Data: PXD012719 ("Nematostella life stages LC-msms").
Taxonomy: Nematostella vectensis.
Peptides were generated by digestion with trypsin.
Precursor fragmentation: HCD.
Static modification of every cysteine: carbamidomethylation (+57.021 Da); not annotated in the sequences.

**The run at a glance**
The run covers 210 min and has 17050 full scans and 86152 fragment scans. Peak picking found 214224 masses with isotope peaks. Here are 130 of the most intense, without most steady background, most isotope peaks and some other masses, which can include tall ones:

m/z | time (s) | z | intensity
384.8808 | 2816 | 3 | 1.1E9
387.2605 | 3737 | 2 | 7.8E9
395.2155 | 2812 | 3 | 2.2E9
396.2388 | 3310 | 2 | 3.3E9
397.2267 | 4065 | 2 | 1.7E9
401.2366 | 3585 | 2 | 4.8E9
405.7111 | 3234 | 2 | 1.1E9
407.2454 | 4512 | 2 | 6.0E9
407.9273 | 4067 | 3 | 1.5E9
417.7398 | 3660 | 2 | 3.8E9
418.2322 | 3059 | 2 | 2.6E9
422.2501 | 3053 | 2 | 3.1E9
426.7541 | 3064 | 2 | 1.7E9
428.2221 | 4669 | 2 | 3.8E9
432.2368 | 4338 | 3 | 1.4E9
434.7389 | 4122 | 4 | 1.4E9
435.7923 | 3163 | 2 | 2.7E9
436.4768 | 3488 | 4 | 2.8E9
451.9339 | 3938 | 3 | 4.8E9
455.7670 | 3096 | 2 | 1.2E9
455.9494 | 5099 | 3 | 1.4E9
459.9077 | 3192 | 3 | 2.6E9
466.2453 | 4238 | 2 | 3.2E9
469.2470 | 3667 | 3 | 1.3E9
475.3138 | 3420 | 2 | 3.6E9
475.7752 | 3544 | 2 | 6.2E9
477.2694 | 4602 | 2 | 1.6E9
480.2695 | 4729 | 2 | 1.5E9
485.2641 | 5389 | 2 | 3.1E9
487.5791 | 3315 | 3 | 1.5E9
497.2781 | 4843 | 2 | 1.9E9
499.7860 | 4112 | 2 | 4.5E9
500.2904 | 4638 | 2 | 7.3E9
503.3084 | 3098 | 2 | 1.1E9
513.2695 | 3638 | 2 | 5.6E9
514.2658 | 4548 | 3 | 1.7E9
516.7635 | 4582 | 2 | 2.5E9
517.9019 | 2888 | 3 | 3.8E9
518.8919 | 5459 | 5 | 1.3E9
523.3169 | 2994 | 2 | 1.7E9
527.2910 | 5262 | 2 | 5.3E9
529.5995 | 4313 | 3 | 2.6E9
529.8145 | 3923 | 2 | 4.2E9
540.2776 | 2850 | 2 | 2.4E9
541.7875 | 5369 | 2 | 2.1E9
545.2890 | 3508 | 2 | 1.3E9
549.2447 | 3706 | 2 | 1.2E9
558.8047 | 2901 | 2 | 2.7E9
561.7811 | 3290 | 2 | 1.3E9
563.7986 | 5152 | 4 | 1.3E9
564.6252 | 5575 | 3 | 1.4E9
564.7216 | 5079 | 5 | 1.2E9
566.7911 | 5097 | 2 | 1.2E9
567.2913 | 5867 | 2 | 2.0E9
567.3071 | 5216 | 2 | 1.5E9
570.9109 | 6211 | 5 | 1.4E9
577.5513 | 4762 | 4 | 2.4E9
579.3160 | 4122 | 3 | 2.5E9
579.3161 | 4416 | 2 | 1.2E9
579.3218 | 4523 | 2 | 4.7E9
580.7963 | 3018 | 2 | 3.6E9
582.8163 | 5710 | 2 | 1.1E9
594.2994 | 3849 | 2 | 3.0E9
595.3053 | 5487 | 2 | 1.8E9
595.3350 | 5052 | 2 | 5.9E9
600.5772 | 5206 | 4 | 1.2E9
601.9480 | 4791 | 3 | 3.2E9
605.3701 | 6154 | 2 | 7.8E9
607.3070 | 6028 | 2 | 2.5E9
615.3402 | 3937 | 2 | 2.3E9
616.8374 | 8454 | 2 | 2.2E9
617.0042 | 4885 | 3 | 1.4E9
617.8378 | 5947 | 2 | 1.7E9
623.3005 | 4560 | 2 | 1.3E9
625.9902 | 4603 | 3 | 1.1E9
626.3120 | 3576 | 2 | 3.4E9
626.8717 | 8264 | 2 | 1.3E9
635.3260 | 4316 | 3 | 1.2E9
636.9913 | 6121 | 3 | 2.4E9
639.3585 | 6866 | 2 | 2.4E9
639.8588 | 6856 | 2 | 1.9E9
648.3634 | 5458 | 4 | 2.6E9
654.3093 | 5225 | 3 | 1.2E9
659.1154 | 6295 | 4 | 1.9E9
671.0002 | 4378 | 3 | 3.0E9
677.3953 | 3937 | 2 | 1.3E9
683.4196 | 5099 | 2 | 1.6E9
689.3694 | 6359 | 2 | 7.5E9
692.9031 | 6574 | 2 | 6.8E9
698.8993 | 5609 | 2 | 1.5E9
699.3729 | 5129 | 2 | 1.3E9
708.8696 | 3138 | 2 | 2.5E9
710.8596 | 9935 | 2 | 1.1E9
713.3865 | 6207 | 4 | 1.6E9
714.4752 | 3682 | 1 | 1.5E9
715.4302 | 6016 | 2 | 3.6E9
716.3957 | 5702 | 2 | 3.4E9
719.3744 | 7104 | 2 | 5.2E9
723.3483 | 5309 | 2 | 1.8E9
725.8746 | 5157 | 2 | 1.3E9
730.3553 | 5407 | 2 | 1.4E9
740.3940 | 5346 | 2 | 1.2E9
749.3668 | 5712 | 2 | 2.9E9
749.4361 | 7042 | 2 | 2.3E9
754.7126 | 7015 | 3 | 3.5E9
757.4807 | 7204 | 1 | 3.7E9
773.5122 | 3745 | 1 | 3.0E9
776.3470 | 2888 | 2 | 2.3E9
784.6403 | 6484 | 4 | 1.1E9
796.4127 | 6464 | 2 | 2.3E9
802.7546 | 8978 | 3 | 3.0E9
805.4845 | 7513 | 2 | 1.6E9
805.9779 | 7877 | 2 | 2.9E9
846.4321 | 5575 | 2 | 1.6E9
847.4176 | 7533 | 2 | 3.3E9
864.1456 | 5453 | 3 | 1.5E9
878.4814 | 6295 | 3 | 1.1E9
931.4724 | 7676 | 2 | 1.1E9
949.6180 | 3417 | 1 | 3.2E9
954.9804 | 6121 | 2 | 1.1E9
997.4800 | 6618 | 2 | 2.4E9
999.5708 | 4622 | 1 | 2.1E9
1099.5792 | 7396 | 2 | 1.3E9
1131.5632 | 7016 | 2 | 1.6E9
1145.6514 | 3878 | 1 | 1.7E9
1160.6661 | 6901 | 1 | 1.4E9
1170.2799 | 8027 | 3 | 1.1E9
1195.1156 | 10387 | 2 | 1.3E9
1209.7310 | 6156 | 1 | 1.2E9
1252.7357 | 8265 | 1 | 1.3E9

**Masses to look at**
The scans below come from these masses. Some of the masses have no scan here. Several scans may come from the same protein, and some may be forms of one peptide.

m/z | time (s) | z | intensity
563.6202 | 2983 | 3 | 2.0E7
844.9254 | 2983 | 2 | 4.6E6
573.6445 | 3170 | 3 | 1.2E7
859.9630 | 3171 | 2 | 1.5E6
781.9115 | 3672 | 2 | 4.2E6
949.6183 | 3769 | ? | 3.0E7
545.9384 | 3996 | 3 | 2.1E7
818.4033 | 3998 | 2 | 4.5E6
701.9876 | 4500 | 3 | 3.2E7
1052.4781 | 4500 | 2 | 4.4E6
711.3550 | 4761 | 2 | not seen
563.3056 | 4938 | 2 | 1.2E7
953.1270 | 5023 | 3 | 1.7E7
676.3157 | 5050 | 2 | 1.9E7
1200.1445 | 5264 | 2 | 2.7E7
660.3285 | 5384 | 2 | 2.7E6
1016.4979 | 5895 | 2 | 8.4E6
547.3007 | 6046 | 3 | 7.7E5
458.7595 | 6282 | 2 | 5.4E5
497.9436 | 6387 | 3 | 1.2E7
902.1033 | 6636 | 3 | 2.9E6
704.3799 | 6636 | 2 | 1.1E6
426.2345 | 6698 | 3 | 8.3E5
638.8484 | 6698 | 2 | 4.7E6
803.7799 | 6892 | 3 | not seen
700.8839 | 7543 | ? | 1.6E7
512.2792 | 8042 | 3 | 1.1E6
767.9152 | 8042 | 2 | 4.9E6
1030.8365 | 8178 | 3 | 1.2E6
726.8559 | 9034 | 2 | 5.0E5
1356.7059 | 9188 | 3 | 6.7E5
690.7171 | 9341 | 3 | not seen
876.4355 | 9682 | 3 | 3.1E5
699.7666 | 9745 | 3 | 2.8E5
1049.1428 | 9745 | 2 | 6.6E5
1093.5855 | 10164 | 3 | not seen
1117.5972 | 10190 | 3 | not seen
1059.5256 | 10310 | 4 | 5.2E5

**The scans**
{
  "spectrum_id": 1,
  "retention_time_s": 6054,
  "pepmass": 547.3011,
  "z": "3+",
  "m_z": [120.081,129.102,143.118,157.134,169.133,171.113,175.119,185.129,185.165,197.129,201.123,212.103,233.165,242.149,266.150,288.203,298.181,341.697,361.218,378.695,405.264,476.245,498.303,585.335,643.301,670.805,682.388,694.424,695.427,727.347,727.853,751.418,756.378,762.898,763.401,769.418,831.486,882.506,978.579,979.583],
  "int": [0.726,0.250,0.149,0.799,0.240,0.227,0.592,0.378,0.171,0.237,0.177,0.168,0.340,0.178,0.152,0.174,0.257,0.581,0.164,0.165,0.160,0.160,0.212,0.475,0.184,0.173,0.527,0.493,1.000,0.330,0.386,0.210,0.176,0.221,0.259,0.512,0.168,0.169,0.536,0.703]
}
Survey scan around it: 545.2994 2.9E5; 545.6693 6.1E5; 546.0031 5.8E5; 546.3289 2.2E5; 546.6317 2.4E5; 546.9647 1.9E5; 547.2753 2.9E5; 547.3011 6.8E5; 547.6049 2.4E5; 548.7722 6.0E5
Annotation: 175.119 -> y1 +R, 585.335 -> y5, 682.388 -> y6 +P, 341.697 -> y6++, 769.418 -> y7 +S, 882.506 -> y8 +L, 762.898 -> y13++, 756.378 -> b6, 378.695 -> b6++, 266.150 -> internal PPA, 643.301 -> internal PNFFH, 120.081 -> immonium F, 763.401 -> y13++ isotope
Proposed peptides:
1) IPNFFHLSPPAIER at M+2: 90%
From: Small ribosomal subunit protein mS35 mitochondrial conserved domain-containing protein (NEMVEDRAFT_v1g220979, A7T1L7)

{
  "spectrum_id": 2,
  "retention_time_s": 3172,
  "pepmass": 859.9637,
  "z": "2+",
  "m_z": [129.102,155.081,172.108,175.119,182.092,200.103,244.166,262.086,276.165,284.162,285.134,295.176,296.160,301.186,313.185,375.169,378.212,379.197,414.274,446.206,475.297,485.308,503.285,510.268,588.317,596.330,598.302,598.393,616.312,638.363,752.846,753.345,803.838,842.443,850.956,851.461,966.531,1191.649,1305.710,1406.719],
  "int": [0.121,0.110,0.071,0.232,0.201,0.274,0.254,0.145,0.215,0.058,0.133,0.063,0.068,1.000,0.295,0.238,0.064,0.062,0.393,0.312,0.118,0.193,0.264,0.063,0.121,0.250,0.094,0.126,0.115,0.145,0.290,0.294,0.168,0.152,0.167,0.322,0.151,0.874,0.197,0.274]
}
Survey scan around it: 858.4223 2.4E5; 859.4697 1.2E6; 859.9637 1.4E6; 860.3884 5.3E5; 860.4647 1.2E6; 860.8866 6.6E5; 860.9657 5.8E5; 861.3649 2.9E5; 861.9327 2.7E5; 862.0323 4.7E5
Annotation: 175.119 -> y1 +R, 475.297 -> y4 +ATK, 638.363 -> y5 +Y, 966.531 -> y8 +NTL, 1191.649 -> y10 +PQ, 596.330 -> y10++, 1305.710 -> y11 +N, 1406.719 -> y12 +T, 200.103 -> b2 +QA, 313.185 -> b3 +I, 182.092 -> b2-H2O, 295.176 -> b3-H2O, 296.160 -> b3-NH3, 510.268 -> b5-H2O, 172.108 -> a2, 850.956 -> p-H2O++, 851.461 -> p-NH3++, 301.186 -> internal ATK
Proposed peptides:
1) QAITNPQNTLYATKR: 99%
From: Stress-70 protein, mitochondrial (NEMVEDRAFT_v1g86017, A7RLN7)

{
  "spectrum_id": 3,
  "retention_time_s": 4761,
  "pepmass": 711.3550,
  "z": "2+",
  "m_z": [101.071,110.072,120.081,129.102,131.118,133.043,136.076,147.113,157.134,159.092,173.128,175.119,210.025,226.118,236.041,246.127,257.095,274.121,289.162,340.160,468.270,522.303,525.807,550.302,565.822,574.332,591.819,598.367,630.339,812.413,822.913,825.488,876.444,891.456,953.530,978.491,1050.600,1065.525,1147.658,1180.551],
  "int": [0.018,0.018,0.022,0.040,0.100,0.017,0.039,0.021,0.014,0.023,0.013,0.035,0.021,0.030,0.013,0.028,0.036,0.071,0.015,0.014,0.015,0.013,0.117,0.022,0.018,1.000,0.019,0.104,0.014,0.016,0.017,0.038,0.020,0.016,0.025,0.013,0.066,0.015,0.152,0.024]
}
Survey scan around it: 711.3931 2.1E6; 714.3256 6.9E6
Annotation: 147.113 -> y1 +K, 891.456 -> y8, 978.491 -> y9 +S, 1065.525 -> y10 +S, 1180.551 -> y11 +D, 129.102 -> y1-H2O, 101.071 -> a2, 133.043 -> immonium C(cam)
Proposed peptides:
1) GAIDSSDLSGCLVK: 90%
From: Factor VIII intron 22 protein (NEMVEDRAFT_v1g228977, A7RY05)

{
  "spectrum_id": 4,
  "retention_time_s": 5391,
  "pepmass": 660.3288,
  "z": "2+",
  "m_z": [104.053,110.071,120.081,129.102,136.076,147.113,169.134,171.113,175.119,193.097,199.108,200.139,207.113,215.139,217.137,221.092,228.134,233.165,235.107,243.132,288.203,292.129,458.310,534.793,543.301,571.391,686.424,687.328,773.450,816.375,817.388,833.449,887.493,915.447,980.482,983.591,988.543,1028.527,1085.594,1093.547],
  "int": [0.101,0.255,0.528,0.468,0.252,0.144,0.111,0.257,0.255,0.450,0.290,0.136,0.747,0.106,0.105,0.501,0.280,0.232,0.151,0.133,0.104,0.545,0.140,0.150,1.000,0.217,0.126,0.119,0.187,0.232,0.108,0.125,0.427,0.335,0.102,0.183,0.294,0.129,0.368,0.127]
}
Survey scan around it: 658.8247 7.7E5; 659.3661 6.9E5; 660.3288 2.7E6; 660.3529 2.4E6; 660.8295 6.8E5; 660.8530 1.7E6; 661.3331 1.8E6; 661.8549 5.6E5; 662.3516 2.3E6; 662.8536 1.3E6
Annotation: 147.113 -> y1 +K, 687.328 -> y5, 816.375 -> y6 +E, 915.447 -> y7 +V, 1028.527 -> y8 +L, 221.092 -> b2 +GY, 292.129 -> b3 +A, 129.102 -> y1-H2O, 193.097 -> a2, 120.081 -> immonium F, 136.076 -> immonium Y
Proposed peptides:
1) GYALVEYETFK: 99%
From: RNA-binding protein 8A (NEMVEDRAFT_v1g91495, A7RS89)

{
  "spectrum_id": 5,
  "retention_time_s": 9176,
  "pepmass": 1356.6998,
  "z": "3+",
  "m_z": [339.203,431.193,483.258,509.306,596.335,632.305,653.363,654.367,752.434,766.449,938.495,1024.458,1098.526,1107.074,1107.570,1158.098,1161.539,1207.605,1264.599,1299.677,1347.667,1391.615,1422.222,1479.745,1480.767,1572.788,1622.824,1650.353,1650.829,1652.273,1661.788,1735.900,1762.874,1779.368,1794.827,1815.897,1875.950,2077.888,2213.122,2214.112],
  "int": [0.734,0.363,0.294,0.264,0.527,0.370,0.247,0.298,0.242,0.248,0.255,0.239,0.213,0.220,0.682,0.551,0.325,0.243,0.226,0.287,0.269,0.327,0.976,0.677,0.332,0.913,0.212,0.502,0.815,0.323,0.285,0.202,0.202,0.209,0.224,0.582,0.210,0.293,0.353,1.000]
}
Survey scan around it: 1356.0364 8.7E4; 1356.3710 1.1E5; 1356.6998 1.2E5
Annotation: 632.305 -> y5, 1024.458 -> y9, 1161.539 -> y10 +H, 1391.615 -> y12 +TE, 2213.122 -> y21, 1107.074 -> y21++, 1422.222 -> y27++, 1479.745 -> y28++ +N[Deamidated], 1572.788 -> y29++ +W, 1650.829 -> y31++ +GV, 1735.900 -> y33++ +GI, 1779.368 -> y34++ +S, 509.306 -> b6, 596.335 -> b7 +S, 653.363 -> b8 +G, 766.449 -> b9 +I, 339.203 -> internal PVAA, 431.193 -> internal N[Deamidated]PAF, 483.258 -> internal PVAASG, 654.367 -> b8 isotope, 1107.570 -> y21++ isotope, 2214.112 -> y21 isotope
Proposed peptides:
1) GIPVAASGIGVWN[Deamidated]PAFDVTPAGLITGIVTEHGTFSPQEMK at M+2: 90%
From: Methylthioribose-1-phosphate isomerase (v1g237765, A7RF00)

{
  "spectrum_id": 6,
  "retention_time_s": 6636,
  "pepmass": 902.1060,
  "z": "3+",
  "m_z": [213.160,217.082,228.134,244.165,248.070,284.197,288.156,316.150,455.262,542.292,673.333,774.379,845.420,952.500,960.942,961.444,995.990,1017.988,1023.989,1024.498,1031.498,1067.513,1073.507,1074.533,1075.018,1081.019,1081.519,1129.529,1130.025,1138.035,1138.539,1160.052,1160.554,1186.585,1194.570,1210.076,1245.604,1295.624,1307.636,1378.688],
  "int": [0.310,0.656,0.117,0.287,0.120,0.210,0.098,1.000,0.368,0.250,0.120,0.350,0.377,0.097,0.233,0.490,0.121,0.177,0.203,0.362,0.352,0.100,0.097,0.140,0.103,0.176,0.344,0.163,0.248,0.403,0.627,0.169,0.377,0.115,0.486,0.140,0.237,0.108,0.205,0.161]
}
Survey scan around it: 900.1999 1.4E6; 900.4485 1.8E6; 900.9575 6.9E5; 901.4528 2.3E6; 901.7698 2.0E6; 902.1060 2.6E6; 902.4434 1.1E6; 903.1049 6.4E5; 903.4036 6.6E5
Annotation: 244.165 -> y2 +PK, 455.262 -> y4 +PN, 228.134 -> y4++, 542.292 -> y5 +S, 673.333 -> y6 +M, 774.379 -> y7 +T, 845.420 -> y8 +A, 1031.498 -> y9 +W, 1194.570 -> y10 +Y, 1307.636 -> y11 +L, 1378.688 -> y12 +A, 1023.989 -> y19++, 1081.019 -> y20++ +N, 1138.035 -> y21++ +N, 217.082 -> b2 +TD, 316.150 -> b3 +V, 1074.533 -> b11, 1081.519 -> b20++, 1129.529 -> y21-NH3++, 288.156 -> a3, 213.160 -> internal VI, 1024.498 -> y19++ isotope, 1130.025 -> y21-NH3++ isotope, 1138.539 -> y21++ isotope
Proposed peptides:
1) TDVINNGGGFVNHALYWATMSPNPK at M+1: 95%
From: Superoxide dismutase (NEMVEDRAFT_v1g94316, A7RUV6)

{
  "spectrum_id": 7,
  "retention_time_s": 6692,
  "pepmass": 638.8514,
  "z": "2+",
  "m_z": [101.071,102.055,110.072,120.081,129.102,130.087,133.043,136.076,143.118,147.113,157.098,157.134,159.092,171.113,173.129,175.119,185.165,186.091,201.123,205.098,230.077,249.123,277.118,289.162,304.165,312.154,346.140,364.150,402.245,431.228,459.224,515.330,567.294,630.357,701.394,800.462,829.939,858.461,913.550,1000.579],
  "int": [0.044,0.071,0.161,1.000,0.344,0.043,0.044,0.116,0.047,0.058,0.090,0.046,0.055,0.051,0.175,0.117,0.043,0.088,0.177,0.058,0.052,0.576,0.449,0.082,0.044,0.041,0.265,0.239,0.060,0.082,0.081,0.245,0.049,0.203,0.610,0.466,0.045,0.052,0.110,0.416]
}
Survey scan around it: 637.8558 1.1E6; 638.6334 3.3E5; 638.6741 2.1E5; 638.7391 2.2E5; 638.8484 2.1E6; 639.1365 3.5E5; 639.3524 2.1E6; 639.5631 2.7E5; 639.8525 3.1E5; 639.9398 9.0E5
Annotation: 175.119 -> y1 +R, 289.162 -> y2 +N, 402.245 -> y3 +I, 515.330 -> y4 +L, 630.357 -> y5 +D, 701.394 -> y6 +A, 800.462 -> y7 +V, 913.550 -> y8 +L, 1000.579 -> y9 +S, 277.118 -> b2 +FE, 364.150 -> b3 +S, 346.140 -> b3-H2O, 459.224 -> b4-H2O, 249.123 -> a2, 143.118 -> internal VA-CO, 171.113 -> internal VA, 173.129 -> internal SL-CO, 201.123 -> internal SL, 102.055 -> immonium E, 120.081 -> immonium F
Proposed peptides:
1) FESLVADLINR: 99%
From: Stress-70 protein, mitochondrial (NEMVEDRAFT_v1g86017, A7RLN7)

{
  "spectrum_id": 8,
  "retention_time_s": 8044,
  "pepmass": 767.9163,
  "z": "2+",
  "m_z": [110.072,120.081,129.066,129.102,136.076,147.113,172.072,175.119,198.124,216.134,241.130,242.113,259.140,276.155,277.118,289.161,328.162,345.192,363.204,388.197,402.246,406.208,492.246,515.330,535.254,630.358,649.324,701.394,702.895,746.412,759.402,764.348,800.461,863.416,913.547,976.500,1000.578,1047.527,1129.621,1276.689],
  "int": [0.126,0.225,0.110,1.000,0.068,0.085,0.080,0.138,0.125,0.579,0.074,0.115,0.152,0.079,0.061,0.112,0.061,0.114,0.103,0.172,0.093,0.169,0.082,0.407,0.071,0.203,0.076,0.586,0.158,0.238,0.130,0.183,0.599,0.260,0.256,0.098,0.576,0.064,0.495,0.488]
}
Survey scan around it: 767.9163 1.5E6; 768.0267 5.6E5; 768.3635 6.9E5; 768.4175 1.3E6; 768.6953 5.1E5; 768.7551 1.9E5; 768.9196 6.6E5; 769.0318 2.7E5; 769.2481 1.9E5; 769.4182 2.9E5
Relative to scan 7, the neutral mass is about 258.13 Da heavier. The peaks in common include that scan's y2, y3, y4, y5, y6, y7, y8 and y9. Moved by the same mass: scan 7's b2 to 535.254 (b4 here).
Annotation: 175.119 -> y1 +R, 289.161 -> y2 +N, 402.246 -> y3 +I, 515.330 -> y4 +L, 630.358 -> y5 +D, 701.394 -> y6 +A, 800.461 -> y7 +V, 913.547 -> y8 +L, 1000.578 -> y9 +S, 1129.621 -> y10 +E, 1276.689 -> y11 +F, 702.895 -> y12++ +K, 259.140 -> b2 +[Carbamyl]-SK, 406.208 -> b3 +F, 535.254 -> b4 +E, 241.130 -> b2-H2O, 242.113 -> b2-NH3, 388.197 -> b3-H2O, 759.402 -> p-NH3++, 277.118 -> internal FE, 492.246 -> internal KFES, 120.081 -> immonium F
Proposed peptides:
1) [Carbamyl]-SKFESLVADLINR: 85%
From: Stress-70 protein, mitochondrial (NEMVEDRAFT_v1g86017, A7RLN7)

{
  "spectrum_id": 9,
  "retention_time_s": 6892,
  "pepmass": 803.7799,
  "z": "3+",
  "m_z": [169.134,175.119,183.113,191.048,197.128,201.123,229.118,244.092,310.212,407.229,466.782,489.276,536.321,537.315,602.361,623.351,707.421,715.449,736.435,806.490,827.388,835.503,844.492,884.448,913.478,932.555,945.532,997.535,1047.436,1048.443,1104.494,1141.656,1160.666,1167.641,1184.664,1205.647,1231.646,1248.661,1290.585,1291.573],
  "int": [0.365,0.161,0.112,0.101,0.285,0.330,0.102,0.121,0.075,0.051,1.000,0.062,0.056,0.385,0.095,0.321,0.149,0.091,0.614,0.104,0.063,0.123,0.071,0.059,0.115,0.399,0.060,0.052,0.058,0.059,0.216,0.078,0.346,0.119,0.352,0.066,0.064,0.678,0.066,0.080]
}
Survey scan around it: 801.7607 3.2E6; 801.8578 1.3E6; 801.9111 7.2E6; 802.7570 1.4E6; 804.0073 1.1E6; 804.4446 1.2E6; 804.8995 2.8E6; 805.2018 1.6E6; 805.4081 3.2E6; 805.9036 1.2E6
Annotation: 175.119 -> y1 +R, 537.315 -> y5, 707.421 -> y7 +GI, 806.490 -> y8 +V
Proposed peptides:
1) EMAIDNKLLGQFQLVGIPPAPR at M+2: 60%
From: Stress-70 protein, mitochondrial (NEMVEDRAFT_v1g86017, A7RLN7), if the peptide is right

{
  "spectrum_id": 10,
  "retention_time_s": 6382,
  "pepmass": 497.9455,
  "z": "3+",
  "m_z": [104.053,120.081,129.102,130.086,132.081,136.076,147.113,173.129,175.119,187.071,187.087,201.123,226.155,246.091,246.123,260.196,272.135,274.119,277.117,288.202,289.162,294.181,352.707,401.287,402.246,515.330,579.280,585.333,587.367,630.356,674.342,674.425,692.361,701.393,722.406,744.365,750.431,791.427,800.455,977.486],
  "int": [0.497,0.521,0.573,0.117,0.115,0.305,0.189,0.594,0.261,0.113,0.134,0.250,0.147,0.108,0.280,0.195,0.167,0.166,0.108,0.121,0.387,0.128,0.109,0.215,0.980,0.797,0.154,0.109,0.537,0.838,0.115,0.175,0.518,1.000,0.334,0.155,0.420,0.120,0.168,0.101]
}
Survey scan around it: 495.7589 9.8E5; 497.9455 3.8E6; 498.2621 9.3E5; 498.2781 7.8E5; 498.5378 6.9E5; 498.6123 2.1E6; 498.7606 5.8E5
Relative to scan 8, this peptide measures about 43.00 Da lighter. Shared peaks include that scan's y1, y2, y3, y4, y5, y6 and y7.
Annotation: 175.119 -> y1 +R, 289.162 -> y2 +N, 402.246 -> y3 +I, 515.330 -> y4 +L, 630.356 -> y5 +D, 701.393 -> y6 +A, 800.455 -> y7 +V, 579.280 -> b5, 692.361 -> b6 +L, 791.427 -> b7 +V, 977.486 -> b9 +AD, 272.135 -> y2-NH3, 173.129 -> internal SL-CO, 187.071 -> internal AD, 201.123 -> internal SL, 277.117 -> internal FE, 120.081 -> immonium F
Proposed peptides:
1) SKFESLVADLINR: 98%
From: Stress-70 protein, mitochondrial (NEMVEDRAFT_v1g86017, A7RLN7)
Apparently also in the isolation window: GGMYWLRL (2+, m/z 498.26): 246.091 -> b3, 288.202 -> y2, 401.287 -> y3, 587.367 -> y4, 750.431 -> y5

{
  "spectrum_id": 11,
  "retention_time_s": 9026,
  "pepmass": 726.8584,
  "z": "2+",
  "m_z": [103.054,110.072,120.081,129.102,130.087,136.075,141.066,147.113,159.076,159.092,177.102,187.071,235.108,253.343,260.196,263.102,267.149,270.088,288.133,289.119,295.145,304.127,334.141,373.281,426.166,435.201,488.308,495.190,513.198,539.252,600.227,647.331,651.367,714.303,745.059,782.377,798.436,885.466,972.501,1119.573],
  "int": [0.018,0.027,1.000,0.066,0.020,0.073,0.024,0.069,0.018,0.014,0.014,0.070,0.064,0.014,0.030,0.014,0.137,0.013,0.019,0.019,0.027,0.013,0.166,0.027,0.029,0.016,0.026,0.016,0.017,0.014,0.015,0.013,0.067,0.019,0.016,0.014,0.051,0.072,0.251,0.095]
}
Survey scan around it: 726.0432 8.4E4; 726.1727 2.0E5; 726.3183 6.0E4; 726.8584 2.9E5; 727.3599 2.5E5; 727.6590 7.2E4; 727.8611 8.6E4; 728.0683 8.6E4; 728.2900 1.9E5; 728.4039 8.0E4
Annotation: 147.113 -> y1 +K, 260.196 -> y2 +L, 373.281 -> y3 +L, 488.308 -> y4 +D, 651.367 -> y5 +Y, 798.436 -> y6 +F, 885.466 -> y7 +S, 972.501 -> y8 +S, 1119.573 -> y9 +F, 187.071 -> b2 +AD, 334.141 -> b3 +F, 129.102 -> y1-H2O, 130.087 -> y1-NH3, 159.076 -> a2, 235.108 -> internal FS, 263.102 -> internal DF, 267.149 -> internal FF-CO, 295.145 -> internal FF, 426.166 -> internal FYD, 513.198 -> internal SFYD, 539.252 -> internal FYDL, 120.081 -> immonium F, 136.075 -> immonium Y
Proposed peptides:
1) ADFFSSFYDLLK: 99%
From: Poly(A) polymerase (NEMVEDRAFT_v1g178614, A7RJ31)

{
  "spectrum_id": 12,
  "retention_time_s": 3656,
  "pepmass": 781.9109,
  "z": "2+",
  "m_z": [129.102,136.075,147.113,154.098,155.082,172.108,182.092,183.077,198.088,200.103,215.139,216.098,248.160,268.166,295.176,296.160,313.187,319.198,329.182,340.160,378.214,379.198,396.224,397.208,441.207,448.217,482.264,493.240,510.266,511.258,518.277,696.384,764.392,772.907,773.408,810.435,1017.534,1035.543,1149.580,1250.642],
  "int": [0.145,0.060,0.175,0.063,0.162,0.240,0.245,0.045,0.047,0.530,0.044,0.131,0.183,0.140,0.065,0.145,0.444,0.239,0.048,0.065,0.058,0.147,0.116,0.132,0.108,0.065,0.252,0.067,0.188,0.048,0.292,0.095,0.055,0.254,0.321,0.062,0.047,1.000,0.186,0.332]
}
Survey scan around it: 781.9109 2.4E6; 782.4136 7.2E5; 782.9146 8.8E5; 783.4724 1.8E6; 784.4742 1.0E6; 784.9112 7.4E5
Relative to scan 2, the neutral mass is about 156.11 Da lighter. Shared peaks include scan 2's b2 and b3. Moved by the same mass, divided by the ion's charge: scan 2's y4 to 319.198 (y3 here), y5 to 482.264 (y4 here), y8 to 810.435 (y7 here), y10 to 1035.543 (y9 here), y10++ to 518.277 (y9++ here).
Annotation: 147.113 -> y1 +K, 248.160 -> y2 +T, 319.198 -> y3 +A, 482.264 -> y4 +Y, 696.384 -> y6 +TL, 810.435 -> y7 +N, 1035.543 -> y9 +PQ, 518.277 -> y9++, 1149.580 -> y10 +N, 1250.642 -> y11 +T, 200.103 -> b2 +QA, 313.187 -> b3 +I, 129.102 -> y1-H2O, 1017.534 -> y9-H2O, 182.092 -> b2-H2O, 183.077 -> b2-NH3, 295.176 -> b3-H2O, 296.160 -> b3-NH3, 396.224 -> b4-H2O, 397.208 -> b4-NH3, 510.266 -> b5-H2O, 511.258 -> b5-NH3, 172.108 -> a2, 772.907 -> p-H2O++, 773.408 -> p-NH3++, 198.088 -> internal TN-H2O, 215.139 -> internal IT, 216.098 -> internal TN, 329.182 -> internal ITN, 340.160 -> internal NPQ, 441.207 -> internal TNPQ, 136.075 -> immonium Y
Proposed peptides:
1) QAITNPQNTLYATK: 99%
From: Stress-70 protein, mitochondrial (NEMVEDRAFT_v1g86017, A7RLN7)

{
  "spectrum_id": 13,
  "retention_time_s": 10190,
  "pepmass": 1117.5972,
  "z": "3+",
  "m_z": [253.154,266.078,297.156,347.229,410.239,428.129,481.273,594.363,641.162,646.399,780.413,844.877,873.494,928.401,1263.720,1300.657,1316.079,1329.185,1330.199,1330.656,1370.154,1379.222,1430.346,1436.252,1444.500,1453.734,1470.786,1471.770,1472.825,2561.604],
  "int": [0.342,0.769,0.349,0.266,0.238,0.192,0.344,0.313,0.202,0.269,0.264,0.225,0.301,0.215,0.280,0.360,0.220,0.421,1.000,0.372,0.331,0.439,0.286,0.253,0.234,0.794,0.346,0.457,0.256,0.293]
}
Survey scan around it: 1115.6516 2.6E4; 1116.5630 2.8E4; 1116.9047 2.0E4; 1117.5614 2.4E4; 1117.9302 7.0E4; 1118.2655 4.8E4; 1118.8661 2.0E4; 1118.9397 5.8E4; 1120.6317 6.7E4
Annotation: 1453.734 -> y13, 1300.657 -> y24++, 1329.185 -> y25++ +G, 1470.786 -> y28++ +AIV, 297.156 -> b4, 410.239 -> b5 +I, 481.273 -> b6 +A, 594.363 -> b7 +I, 1379.222 -> b28++
Proposed peptides:
1) GAPAIAIVGALSLAAEIYSKPFASSEELAEFVK at M+1: 90%
From: Methylthioribose-1-phosphate isomerase (v1g237765, A7RF00)

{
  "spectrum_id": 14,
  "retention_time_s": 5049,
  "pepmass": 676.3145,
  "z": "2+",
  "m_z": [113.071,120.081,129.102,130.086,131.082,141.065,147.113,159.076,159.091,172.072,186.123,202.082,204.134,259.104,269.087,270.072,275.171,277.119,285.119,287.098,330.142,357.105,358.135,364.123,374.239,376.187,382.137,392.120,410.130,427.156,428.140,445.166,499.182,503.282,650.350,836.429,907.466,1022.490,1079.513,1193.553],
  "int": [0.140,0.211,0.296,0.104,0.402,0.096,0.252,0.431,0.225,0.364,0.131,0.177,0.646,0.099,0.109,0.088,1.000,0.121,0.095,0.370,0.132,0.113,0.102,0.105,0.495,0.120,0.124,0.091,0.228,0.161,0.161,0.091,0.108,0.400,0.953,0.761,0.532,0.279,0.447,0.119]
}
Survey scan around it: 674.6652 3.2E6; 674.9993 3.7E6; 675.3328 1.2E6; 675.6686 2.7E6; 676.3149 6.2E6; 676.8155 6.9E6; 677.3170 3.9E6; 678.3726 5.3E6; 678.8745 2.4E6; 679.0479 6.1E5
Annotation: 147.113 -> y1 +K, 204.134 -> y2 +G, 275.171 -> y3 +A, 374.239 -> y4 +V, 503.282 -> y5 +E, 650.350 -> y6 +F, 836.429 -> y7 +W, 907.466 -> y8 +A, 1022.490 -> y9 +D, 1079.513 -> y10 +G, 1193.553 -> y11 +N, 159.076 -> b2 +AS, 330.142 -> b4 +NG, 445.166 -> b5 +D, 129.102 -> y1-H2O, 130.086 -> y1-NH3, 186.123 -> y2-H2O, 141.065 -> b2-H2O, 427.156 -> b5-H2O, 428.140 -> b5-NH3, 499.182 -> b6-NH3, 131.082 -> a2, 172.072 -> internal NG, 202.082 -> internal SN, 259.104 -> internal SNG, 277.119 -> internal FE, 287.098 -> internal NGD, 358.135 -> internal NGDA, 376.187 -> internal FEV, 120.081 -> immonium F, 159.091 -> immonium W
Proposed peptides:
1) ASNGDAWFEVAGK: 99%
From: Stress-70 protein, mitochondrial (NEMVEDRAFT_v1g86017, A7RLN7)

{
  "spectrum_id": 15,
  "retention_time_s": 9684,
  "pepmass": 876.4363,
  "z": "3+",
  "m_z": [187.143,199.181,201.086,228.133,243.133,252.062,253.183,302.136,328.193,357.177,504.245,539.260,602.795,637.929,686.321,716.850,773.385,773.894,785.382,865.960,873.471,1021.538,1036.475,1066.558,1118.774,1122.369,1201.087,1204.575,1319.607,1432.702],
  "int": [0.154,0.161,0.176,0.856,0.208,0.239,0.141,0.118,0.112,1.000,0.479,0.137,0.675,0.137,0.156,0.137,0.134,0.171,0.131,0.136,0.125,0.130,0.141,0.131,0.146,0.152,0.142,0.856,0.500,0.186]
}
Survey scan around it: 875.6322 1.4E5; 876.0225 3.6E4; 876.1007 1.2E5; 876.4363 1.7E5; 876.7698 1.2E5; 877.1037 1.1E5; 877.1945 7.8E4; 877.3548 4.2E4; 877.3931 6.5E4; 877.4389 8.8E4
Annotation: no ion series assigned
Proposed peptides: no confident match

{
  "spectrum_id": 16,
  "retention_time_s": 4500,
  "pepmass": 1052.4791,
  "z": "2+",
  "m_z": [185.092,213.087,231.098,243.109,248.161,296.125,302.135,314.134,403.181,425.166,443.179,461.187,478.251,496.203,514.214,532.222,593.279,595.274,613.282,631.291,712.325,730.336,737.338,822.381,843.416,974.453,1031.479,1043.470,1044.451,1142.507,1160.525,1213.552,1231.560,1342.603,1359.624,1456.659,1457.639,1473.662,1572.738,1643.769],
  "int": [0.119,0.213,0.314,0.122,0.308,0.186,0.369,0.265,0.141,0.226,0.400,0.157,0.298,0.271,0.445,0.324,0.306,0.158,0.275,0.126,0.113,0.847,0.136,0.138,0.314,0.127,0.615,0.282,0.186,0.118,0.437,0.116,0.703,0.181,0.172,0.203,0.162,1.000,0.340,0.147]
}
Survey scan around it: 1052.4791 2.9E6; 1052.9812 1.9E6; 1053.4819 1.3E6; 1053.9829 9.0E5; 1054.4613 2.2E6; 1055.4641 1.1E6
Annotation: 248.161 -> y2 +TK, 478.251 -> y4 +TE, 593.279 -> y5 +D, 730.336 -> y6 +H, 843.416 -> y7 +I, 974.453 -> y8 +M, 1031.479 -> y9 +G, 1160.525 -> y10 +E, 1231.560 -> y11 +A, 1359.624 -> y12 +Q, 1473.662 -> y13 +N, 737.338 -> y13++, 1572.738 -> y14 +V, 1643.769 -> y15 +A, 822.381 -> y15++, 231.098 -> b2 +ET, 461.187 -> b4 +TE, 532.222 -> b5 +A, 631.291 -> b6 +V, 712.325 -> y6-H2O, 1142.507 -> y10-H2O, 1213.552 -> y11-H2O, 1342.603 -> y12-NH3, 213.087 -> b2-H2O, 314.134 -> b3-H2O, 443.179 -> b4-H2O, 514.214 -> b5-H2O, 613.282 -> b6-H2O, 1043.470 -> p-H2O++, 243.109 -> internal NQ, 302.135 -> internal TEA, 403.181 -> internal TTEA
Proposed peptides:
1) ETTEAVNQAEGMIHDTETK: 99%
From: Stress-70 protein, mitochondrial (NEMVEDRAFT_v1g86017, A7RLN7)

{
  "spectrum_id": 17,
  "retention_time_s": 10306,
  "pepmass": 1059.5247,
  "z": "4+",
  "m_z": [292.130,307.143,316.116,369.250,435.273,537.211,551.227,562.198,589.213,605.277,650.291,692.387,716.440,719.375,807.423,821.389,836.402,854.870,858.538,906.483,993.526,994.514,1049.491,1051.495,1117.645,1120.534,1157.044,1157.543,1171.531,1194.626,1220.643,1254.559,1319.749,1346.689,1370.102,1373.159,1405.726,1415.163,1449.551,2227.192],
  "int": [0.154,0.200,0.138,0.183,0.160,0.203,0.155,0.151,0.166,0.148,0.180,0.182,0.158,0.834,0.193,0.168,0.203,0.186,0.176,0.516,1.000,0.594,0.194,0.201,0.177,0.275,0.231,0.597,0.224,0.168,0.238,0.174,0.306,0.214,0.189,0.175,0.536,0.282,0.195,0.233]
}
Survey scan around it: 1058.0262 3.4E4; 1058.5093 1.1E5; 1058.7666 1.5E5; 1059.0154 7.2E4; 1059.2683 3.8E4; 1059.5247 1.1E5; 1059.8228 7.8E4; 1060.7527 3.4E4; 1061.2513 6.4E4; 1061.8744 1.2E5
Annotation: 435.273 -> y3 +FIR, 692.387 -> y5 +WA, 807.423 -> y6 +D, 906.483 -> y7 +V, 993.526 -> y8 +S, 1220.643 -> y10 +NI, 1405.726 -> y12 +GQ, 292.130 -> b3 +GYA, 1415.163 -> b26++
Proposed peptides:
1) GYALVEYETFKEAQSALEALNGAEMLGQNISVDWAFIR at M+1: 35%
2) GYALVEYETFKEAQSALEALN[Deamidated]GAEMLGQNISVDWAFIR: 20%
From: RNA-binding protein 8A (NEMVEDRAFT_v1g91495, A7RS89), if the peptide is right

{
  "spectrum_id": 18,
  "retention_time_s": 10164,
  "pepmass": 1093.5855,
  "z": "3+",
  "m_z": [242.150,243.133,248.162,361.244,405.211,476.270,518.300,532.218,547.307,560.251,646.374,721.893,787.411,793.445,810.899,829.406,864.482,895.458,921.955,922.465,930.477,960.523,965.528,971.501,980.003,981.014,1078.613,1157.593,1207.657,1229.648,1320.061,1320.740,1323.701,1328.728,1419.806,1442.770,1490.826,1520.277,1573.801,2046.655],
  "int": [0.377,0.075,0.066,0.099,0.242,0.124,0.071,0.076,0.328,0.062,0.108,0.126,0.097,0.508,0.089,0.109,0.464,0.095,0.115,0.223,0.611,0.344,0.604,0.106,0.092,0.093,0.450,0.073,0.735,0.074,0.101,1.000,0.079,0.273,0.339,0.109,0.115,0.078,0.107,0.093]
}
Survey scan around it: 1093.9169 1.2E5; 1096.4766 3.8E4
Annotation: 248.162 -> y2 +TK, 361.244 -> y3 +L, 476.270 -> y4 +D, 547.307 -> y5 +A, 646.374 -> y6 +V, 793.445 -> y7 +F, 864.482 -> y8 +A, 965.528 -> y9 +T, 1078.613 -> y10 +L, 1207.657 -> y11 +E, 1320.740 -> y12 +I, 1419.806 -> y13 +V, 1490.826 -> y14 +A, 242.150 -> b2 +LQ, 405.211 -> b3 +Y, 518.300 -> b4 +L, 960.523 -> b8, 1229.648 -> b11 +PTA, 1328.728 -> b12 +V, 1442.770 -> b13 +N, 721.893 -> b13++, 1573.801 -> b14 +M, 787.411 -> b14++, 930.477 -> b17++ +TNA, 980.003 -> b18++ +V, 921.955 -> b17-NH3++, 971.501 -> b18-NH3++, 243.133 -> internal IE, 922.465 -> b17-NH3++ isotope
Proposed peptides:
1) LQYLNTARPTAVNMTNAVIELTAFVADLTK: 99%
From: Methylthioribose-1-phosphate isomerase (v1g237765, A7RF00)

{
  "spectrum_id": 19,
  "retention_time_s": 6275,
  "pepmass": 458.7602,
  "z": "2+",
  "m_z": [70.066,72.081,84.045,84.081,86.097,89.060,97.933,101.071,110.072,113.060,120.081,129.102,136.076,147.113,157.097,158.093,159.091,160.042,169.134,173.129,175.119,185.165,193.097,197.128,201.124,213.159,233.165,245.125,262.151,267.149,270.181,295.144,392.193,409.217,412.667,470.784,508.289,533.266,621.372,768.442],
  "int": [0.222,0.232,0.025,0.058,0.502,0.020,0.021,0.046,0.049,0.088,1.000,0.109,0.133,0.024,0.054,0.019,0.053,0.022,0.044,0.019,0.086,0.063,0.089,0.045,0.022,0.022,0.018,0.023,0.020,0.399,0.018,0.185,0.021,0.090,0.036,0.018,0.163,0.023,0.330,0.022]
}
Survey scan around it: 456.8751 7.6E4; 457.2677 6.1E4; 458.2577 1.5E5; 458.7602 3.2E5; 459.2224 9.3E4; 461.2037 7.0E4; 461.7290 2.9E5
Annotation: 175.119 -> y1 +R, 262.151 -> y2 +S, 409.217 -> y3 +F, 508.289 -> y4 +V, 621.372 -> y5 +L, 768.442 -> y6 +F, 295.144 -> b2 +FF, 158.093 -> y1-NH3, 245.125 -> y2-NH3, 392.193 -> y3-NH3, 267.149 -> a2, 185.165 -> internal LV-CO, 213.159 -> internal LV, 72.081 -> immonium V, 86.097 -> immonium L/I, 120.081 -> immonium F
Proposed peptides:
1) FFLVFSR at M+1: 99%
From: Poly(A) polymerase (NEMVEDRAFT_v1g178614, A7RJ31)

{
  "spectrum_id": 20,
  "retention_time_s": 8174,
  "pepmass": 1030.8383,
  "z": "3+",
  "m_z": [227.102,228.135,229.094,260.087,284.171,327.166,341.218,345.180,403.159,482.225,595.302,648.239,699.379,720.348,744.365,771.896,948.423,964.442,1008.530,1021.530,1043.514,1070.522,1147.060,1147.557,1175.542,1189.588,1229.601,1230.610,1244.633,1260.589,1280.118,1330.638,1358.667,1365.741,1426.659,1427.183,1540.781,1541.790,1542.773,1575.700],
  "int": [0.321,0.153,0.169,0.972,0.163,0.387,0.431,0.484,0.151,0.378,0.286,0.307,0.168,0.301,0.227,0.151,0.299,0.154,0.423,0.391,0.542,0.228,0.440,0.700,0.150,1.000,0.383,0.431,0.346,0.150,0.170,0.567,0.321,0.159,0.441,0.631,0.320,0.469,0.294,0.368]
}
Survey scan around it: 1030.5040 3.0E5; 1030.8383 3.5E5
Annotation: 284.171 -> y2 +HK, 744.365 -> y6, 1043.514 -> y9 +GEI, 1229.601 -> y10 +W, 1330.638 -> y11 +T, 1540.781 -> y13 +PI, 260.087 -> b3 +SDG, 1230.610 -> y10 isotope, 1541.790 -> y13 isotope
Proposed peptides:
1) SDGIPVYNCGTGVLNPITWGEISEIMHK at M+3: 40%
2) SDGIPVYN[Deamidated]CGTGVLNPITWGEISEIMHK at M+2: 30%
3) SDGIPVYNCGTGVLN[Deamidated]PITWGEISEIMHK at M+2: 20%
From: Fatty acyl-CoA reductase (NEMVEDRAFT_v1g232979, A7SBJ0)

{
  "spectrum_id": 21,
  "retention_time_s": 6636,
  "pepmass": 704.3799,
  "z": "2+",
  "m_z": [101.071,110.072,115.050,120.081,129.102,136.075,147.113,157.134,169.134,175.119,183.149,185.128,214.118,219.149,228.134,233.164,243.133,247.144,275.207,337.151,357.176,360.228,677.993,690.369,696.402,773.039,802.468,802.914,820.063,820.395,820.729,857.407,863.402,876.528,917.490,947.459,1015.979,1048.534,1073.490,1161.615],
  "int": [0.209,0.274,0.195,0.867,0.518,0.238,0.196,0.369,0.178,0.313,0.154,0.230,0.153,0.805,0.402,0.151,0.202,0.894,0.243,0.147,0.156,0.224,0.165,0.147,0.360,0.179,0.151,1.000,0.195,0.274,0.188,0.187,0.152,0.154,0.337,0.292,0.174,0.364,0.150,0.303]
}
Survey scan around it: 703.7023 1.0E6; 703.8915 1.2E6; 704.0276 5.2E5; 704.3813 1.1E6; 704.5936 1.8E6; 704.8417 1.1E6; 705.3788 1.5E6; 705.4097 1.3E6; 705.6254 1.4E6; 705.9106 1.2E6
Annotation: 147.113 -> y1 +K, 275.207 -> y2 +K, 802.468 -> y7, 917.490 -> y8 +D, 1048.534 -> y9 +M, 1161.615 -> y10 +L, 247.144 -> b2 +VF, 360.228 -> b3 +L, 129.102 -> y1-H2O, 219.149 -> a2, 120.081 -> immonium F
Proposed peptides:
1) VFLMDLLDADKK: 99%
From: EF-hand domain-containing protein (NEMVEDRAFT_v1g236565, A7RRJ5)

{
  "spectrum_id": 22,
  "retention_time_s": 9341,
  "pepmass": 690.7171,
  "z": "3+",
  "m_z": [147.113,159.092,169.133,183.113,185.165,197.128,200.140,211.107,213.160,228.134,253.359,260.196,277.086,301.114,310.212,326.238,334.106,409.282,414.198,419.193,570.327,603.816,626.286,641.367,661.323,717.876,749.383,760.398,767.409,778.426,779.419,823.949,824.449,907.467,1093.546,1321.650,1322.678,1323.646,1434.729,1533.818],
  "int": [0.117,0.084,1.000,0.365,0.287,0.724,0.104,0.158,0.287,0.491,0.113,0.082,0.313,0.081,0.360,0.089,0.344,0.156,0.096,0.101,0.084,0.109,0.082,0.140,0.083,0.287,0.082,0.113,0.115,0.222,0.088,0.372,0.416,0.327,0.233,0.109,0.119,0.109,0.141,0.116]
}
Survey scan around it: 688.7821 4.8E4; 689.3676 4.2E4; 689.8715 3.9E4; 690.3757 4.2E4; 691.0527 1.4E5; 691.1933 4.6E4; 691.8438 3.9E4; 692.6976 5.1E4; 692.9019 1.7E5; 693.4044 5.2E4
Annotation: 147.113 -> y1 +K, 260.196 -> y2 +L, 570.327 -> y4 +FY, 641.367 -> y5 +A, 778.426 -> y6 +H, 907.467 -> y7 +E, 1093.546 -> y8 +W, 603.816 -> y9++ +L, 1321.650 -> y10 +D, 661.323 -> y10++, 1434.729 -> y11 +I, 717.876 -> y11++, 1533.818 -> y12 +V, 767.409 -> y12++, 823.949 -> y13++ +L, 228.134 -> b2 +LN, 824.449 -> b14++, 211.107 -> b2-NH3, 200.140 -> a2, 169.133 -> internal PV-CO, 185.165 -> internal VL-CO, 197.128 -> internal PV, 213.160 -> internal VL, 310.212 -> internal PVL, 409.282 -> internal PVLV, 159.092 -> immonium W
Proposed peptides:
1) LNPVLVIDLWEHAFYLK: 99%
From: Superoxide dismutase (NEMVEDRAFT_v1g94316, A7RUV6)

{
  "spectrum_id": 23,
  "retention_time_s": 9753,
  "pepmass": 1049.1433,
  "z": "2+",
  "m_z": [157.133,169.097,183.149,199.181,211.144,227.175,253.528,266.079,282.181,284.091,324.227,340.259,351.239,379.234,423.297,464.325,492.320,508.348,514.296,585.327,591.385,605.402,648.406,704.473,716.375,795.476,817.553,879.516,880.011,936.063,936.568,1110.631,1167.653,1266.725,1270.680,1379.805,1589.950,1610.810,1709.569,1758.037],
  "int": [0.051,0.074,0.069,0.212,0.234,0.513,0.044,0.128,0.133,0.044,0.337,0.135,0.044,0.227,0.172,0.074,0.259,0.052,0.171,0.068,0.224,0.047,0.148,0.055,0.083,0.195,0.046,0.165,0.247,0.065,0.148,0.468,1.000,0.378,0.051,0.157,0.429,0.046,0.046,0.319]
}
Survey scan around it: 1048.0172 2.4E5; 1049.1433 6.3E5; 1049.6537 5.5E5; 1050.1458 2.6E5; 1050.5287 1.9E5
Annotation: 514.296 -> y4, 716.375 -> y6 +MA, 1110.631 -> y10, 1167.653 -> y11 +G, 1266.725 -> y12 +V, 1379.805 -> y13 +L, 1589.950 -> y15 +PL, 795.476 -> y15++, 1758.037 -> y17 +PA, 879.516 -> y17++, 936.063 -> y18++ +L, 227.175 -> b2 +II, 340.259 -> b3 +L, 508.348 -> b5 +PA, 605.402 -> b6 +P, 199.181 -> a2, 169.097 -> internal PA, 183.149 -> internal LP-CO, 211.144 -> internal LP, 282.181 -> internal LPA, 324.227 -> internal ILP, 379.234 -> internal LPAP, 423.297 -> internal PLLV, 492.320 -> internal PAPLL, 591.385 -> internal PAPLLV, 880.011 -> y17++ isotope
Proposed peptides:
1) IILPAPLLVGPALIMAPLER: 99%
From: Sidoreflexin (NEMVEDRAFT_v1g98958, A7RZJ3)

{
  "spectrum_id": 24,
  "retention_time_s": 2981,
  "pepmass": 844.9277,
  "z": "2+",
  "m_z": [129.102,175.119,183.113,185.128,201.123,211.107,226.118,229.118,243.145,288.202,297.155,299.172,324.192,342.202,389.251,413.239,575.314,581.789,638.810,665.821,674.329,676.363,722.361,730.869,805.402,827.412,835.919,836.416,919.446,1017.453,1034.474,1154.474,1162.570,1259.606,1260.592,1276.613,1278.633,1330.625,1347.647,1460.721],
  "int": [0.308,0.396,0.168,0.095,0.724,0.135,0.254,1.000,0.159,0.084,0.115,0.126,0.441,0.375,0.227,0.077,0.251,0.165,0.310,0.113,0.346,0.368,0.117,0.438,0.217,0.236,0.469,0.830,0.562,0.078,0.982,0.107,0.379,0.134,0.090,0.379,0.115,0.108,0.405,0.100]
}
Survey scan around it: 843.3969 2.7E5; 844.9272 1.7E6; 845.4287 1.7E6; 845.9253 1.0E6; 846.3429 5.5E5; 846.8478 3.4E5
Annotation: 175.119 -> y1 +R, 288.202 -> y2 +I, 389.251 -> y3 +T, 575.314 -> y5 +GE, 676.363 -> y6 +T, 805.402 -> y7 +E, 919.446 -> y8 +N, 1034.474 -> y9 +D, 1162.570 -> y10 +K, 581.789 -> y10++, 1276.613 -> y11 +N, 638.810 -> y11++, 1347.647 -> y12 +A, 674.329 -> y12++, 1460.721 -> y13 +L, 730.869 -> y13++, 229.118 -> b2 +EV, 342.202 -> b3 +L, 413.239 -> b4 +A, 1017.453 -> y9-NH3, 1330.625 -> y12-NH3, 665.821 -> y12-NH3++, 722.361 -> y13-NH3++, 211.107 -> b2-H2O, 324.192 -> b3-H2O, 201.123 -> a2, 835.919 -> p-H2O++, 836.416 -> p-NH3++, 185.128 -> internal LA, 243.145 -> internal NK, 299.172 -> internal LAN
Proposed peptides:
1) EVLANKDNETGETIR: 99%
From: Stress-70 protein, mitochondrial (NEMVEDRAFT_v1g86017, A7RLN7)

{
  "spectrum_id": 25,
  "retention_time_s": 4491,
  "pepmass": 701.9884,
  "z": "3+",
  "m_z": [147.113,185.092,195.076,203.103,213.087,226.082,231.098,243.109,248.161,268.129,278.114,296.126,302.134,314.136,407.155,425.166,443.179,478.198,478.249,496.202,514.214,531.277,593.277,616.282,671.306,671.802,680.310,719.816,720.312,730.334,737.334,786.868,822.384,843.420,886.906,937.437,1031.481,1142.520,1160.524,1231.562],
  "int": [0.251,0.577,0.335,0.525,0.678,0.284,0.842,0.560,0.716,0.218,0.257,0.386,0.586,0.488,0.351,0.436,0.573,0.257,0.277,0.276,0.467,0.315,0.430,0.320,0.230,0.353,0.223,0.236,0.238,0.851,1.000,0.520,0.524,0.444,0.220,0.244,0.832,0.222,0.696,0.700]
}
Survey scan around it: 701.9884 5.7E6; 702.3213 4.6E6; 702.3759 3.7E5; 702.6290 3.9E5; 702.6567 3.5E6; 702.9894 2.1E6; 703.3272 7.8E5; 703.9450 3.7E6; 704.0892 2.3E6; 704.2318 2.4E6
Same neutral mass as scan 16, at another charge and at about the same time. Shared peaks include scan 16's y5, y6, y7, y9, y10, y11, y13++ and y15++.
Annotation: 147.113 -> y1 +K, 248.161 -> y2 +T, 478.249 -> y4 +TE, 593.277 -> y5 +D, 730.334 -> y6 +H, 843.420 -> y7 +I, 1031.481 -> y9 +GM, 1160.524 -> y10 +E, 1231.562 -> y11 +A, 616.282 -> y11++, 680.310 -> y12++ +Q, 737.334 -> y13++ +N, 786.868 -> y14++ +V, 822.384 -> y15++ +A, 886.906 -> y16++ +E, 937.437 -> y17++ +T, 231.098 -> b2 +ET, 1142.520 -> y10-H2O, 671.306 -> y12-H2O++, 671.802 -> y12-NH3++, 213.087 -> b2-H2O, 314.136 -> b3-H2O, 443.179 -> b4-H2O, 514.214 -> b5-H2O, 203.103 -> a2, 243.109 -> internal NQ, 302.134 -> internal TEA
Proposed peptides:
1) ETTEAVNQAEGMIHDTETK: 99%
From: Stress-70 protein, mitochondrial (NEMVEDRAFT_v1g86017, A7RLN7)

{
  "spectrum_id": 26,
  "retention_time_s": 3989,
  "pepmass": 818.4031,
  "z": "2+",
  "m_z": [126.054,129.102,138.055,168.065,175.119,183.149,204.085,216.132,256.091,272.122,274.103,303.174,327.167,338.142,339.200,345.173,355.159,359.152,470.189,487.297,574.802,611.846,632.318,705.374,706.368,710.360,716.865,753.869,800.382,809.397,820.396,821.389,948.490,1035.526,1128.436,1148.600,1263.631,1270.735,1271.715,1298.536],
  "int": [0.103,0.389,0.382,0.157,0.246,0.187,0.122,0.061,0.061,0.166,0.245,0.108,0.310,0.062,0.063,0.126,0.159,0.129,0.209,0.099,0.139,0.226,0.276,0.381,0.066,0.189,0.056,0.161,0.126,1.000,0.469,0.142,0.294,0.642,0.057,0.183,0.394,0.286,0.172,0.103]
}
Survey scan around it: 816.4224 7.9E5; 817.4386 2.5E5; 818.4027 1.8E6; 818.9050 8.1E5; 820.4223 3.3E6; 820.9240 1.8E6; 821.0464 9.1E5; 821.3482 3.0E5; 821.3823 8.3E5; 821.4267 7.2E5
Annotation: 175.119 -> y1 +R, 303.174 -> y2 +Q, 487.297 -> y4 +AL, 705.374 -> y6 +SM, 820.396 -> y7 +D, 948.490 -> y8 +K, 1035.526 -> y9 +S, 1148.600 -> y10 +L, 574.802 -> y10++, 1263.631 -> y11 +D, 632.318 -> y11++, 710.360 -> y13++ +GV, 753.869 -> y14++ +S, 274.103 -> b3 +ESG, 256.091 -> b3-H2O, 355.159 -> b4-H2O, 470.189 -> b5-H2O, 809.397 -> p-H2O++, 216.132 -> internal SK, 272.122 -> internal GVD, 359.152 -> internal SGVD
Proposed peptides:
1) ESGVDLSKDSMALQR: 99%
From: Stress-70 protein, mitochondrial (NEMVEDRAFT_v1g86017, A7RLN7)

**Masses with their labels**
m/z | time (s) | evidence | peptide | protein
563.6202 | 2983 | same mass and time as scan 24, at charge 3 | EVLANKDNETGETIR | Stress-70 protein, mitochondrial (A7RLN7)
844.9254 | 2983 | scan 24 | EVLANKDNETGETIR | Stress-70 protein, mitochondrial (A7RLN7)
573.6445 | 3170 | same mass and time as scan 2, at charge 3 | QAITNPQNTLYATKR | Stress-70 protein, mitochondrial (A7RLN7)
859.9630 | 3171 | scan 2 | QAITNPQNTLYATKR | Stress-70 protein, mitochondrial (A7RLN7)
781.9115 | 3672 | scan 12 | QAITNPQNTLYATK | Stress-70 protein, mitochondrial (A7RLN7)
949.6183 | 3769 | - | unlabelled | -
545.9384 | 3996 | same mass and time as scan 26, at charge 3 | ESGVDLSKDSMALQR | Stress-70 protein, mitochondrial (A7RLN7)
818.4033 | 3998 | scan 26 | ESGVDLSKDSMALQR | Stress-70 protein, mitochondrial (A7RLN7)
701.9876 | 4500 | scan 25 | ETTEAVNQAEGMIHDTETK | Stress-70 protein, mitochondrial (A7RLN7)
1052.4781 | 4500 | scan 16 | ETTEAVNQAEGMIHDTETK | Stress-70 protein, mitochondrial (A7RLN7)
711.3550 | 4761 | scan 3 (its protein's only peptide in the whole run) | GAIDSSDLSGCLVK | Factor VIII intron 22 protein (A7RY05) (rests on one peptide)
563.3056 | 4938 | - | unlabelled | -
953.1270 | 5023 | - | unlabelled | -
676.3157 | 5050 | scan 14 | ASNGDAWFEVAGK | Stress-70 protein, mitochondrial (A7RLN7)
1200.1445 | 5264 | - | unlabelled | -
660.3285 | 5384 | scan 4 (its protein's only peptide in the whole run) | GYALVEYETFK | RNA-binding protein 8A (A7RS89) (rests on one peptide)
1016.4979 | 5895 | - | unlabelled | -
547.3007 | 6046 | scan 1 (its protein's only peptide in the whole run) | IPNFFHLSPPAIER at M+2 | Small ribosomal subunit protein mS35 mitochondrial conserved domain-containing protein (A7T1L7) (rests on one peptide)
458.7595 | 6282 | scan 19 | FFLVFSR at M+1 | Poly(A) polymerase (A7RJ31)
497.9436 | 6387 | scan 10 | SKFESLVADLINR | Stress-70 protein, mitochondrial (A7RLN7)
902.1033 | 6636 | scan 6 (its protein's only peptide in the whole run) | TDVINNGGGFVNHALYWATMSPNPK at M+1 | Superoxide dismutase (A7RUV6) (rests on one peptide)
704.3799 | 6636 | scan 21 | VFLMDLLDADKK | EF-hand domain-containing protein (A7RRJ5)
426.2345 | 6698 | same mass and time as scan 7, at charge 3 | FESLVADLINR | Stress-70 protein, mitochondrial (A7RLN7)
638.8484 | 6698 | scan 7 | FESLVADLINR | Stress-70 protein, mitochondrial (A7RLN7)
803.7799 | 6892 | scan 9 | EMAIDNKLLGQFQLVGIPPAPR at M+2 (uncertain) | Stress-70 protein, mitochondrial (A7RLN7), if the peptide is right
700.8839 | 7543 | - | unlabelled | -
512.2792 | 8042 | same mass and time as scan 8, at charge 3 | [Carbamyl]-SKFESLVADLINR | Stress-70 protein, mitochondrial (A7RLN7)
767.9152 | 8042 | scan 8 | [Carbamyl]-SKFESLVADLINR | Stress-70 protein, mitochondrial (A7RLN7)
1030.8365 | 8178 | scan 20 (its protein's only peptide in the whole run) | SDGIPVYNCGTGVLNPITWGEISEIMHK at M+3 (uncertain) | Fatty acyl-CoA reductase (A7SBJ0) (rests on one peptide)
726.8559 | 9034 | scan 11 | ADFFSSFYDLLK | Poly(A) polymerase (A7RJ31)
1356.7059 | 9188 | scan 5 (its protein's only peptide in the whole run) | GIPVAASGIGVWN[Deamidated]PAFDVTPAGLITGIVTEHGTFSPQEMK at M+2 | v1g237765 (rests on one peptide)
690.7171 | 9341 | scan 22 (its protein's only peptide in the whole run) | LNPVLVIDLWEHAFYLK | Superoxide dismutase (A7RUV6) (rests on one peptide)
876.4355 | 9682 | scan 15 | unlabelled | -
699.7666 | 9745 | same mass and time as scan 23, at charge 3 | IILPAPLLVGPALIMAPLER | Sidoreflexin (A7RZJ3)
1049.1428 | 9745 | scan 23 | IILPAPLLVGPALIMAPLER | Sidoreflexin (A7RZJ3)
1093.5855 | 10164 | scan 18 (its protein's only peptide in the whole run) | LQYLNTARPTAVNMTNAVIELTAFVADLTK | v1g237765 (rests on one peptide)
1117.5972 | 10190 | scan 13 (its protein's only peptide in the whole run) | GAPAIAIVGALSLAAEIYSKPFASSEELAEFVK at M+1 | v1g237765 (rests on one peptide)
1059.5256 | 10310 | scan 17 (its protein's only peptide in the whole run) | GYALVEYETFKEAQSALEALNGAEMLGQNISVDWAFIR at M+1 (only a guess) | RNA-binding protein 8A (A7RS89), if the peptide is right (rests on one peptide)

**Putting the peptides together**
- Scans 2, 7, 8, 10, 12, 14, 16, 24, 25 and 26: 8 peptides of Stress-70 protein, mitochondrial (NEMVEDRAFT_v1g86017, A7RLN7). These scans cover residues 67-81, 106-118, 252-266, 308-320, 536-554 and 579-593 of its 643 residues. Scan 9 may belong here too.
- Scans 5, 13 and 18: 3 peptides of Methylthioribose-1-phosphate isomerase (v1g237765, A7RF00). These scans cover residues 47-79, 82-111 and 303-342 of its 350 residues.
- Scans 6 and 22: 2 peptides of Superoxide dismutase (NEMVEDRAFT_v1g94316, A7RUV6). These scans cover residues 63-87 and 155-171 of its 208 residues.
- Scans 11 and 19: 2 peptides of Poly(A) polymerase (NEMVEDRAFT_v1g178614, A7RJ31). These scans cover residues 123-134 and 268-274 of its 486 residues.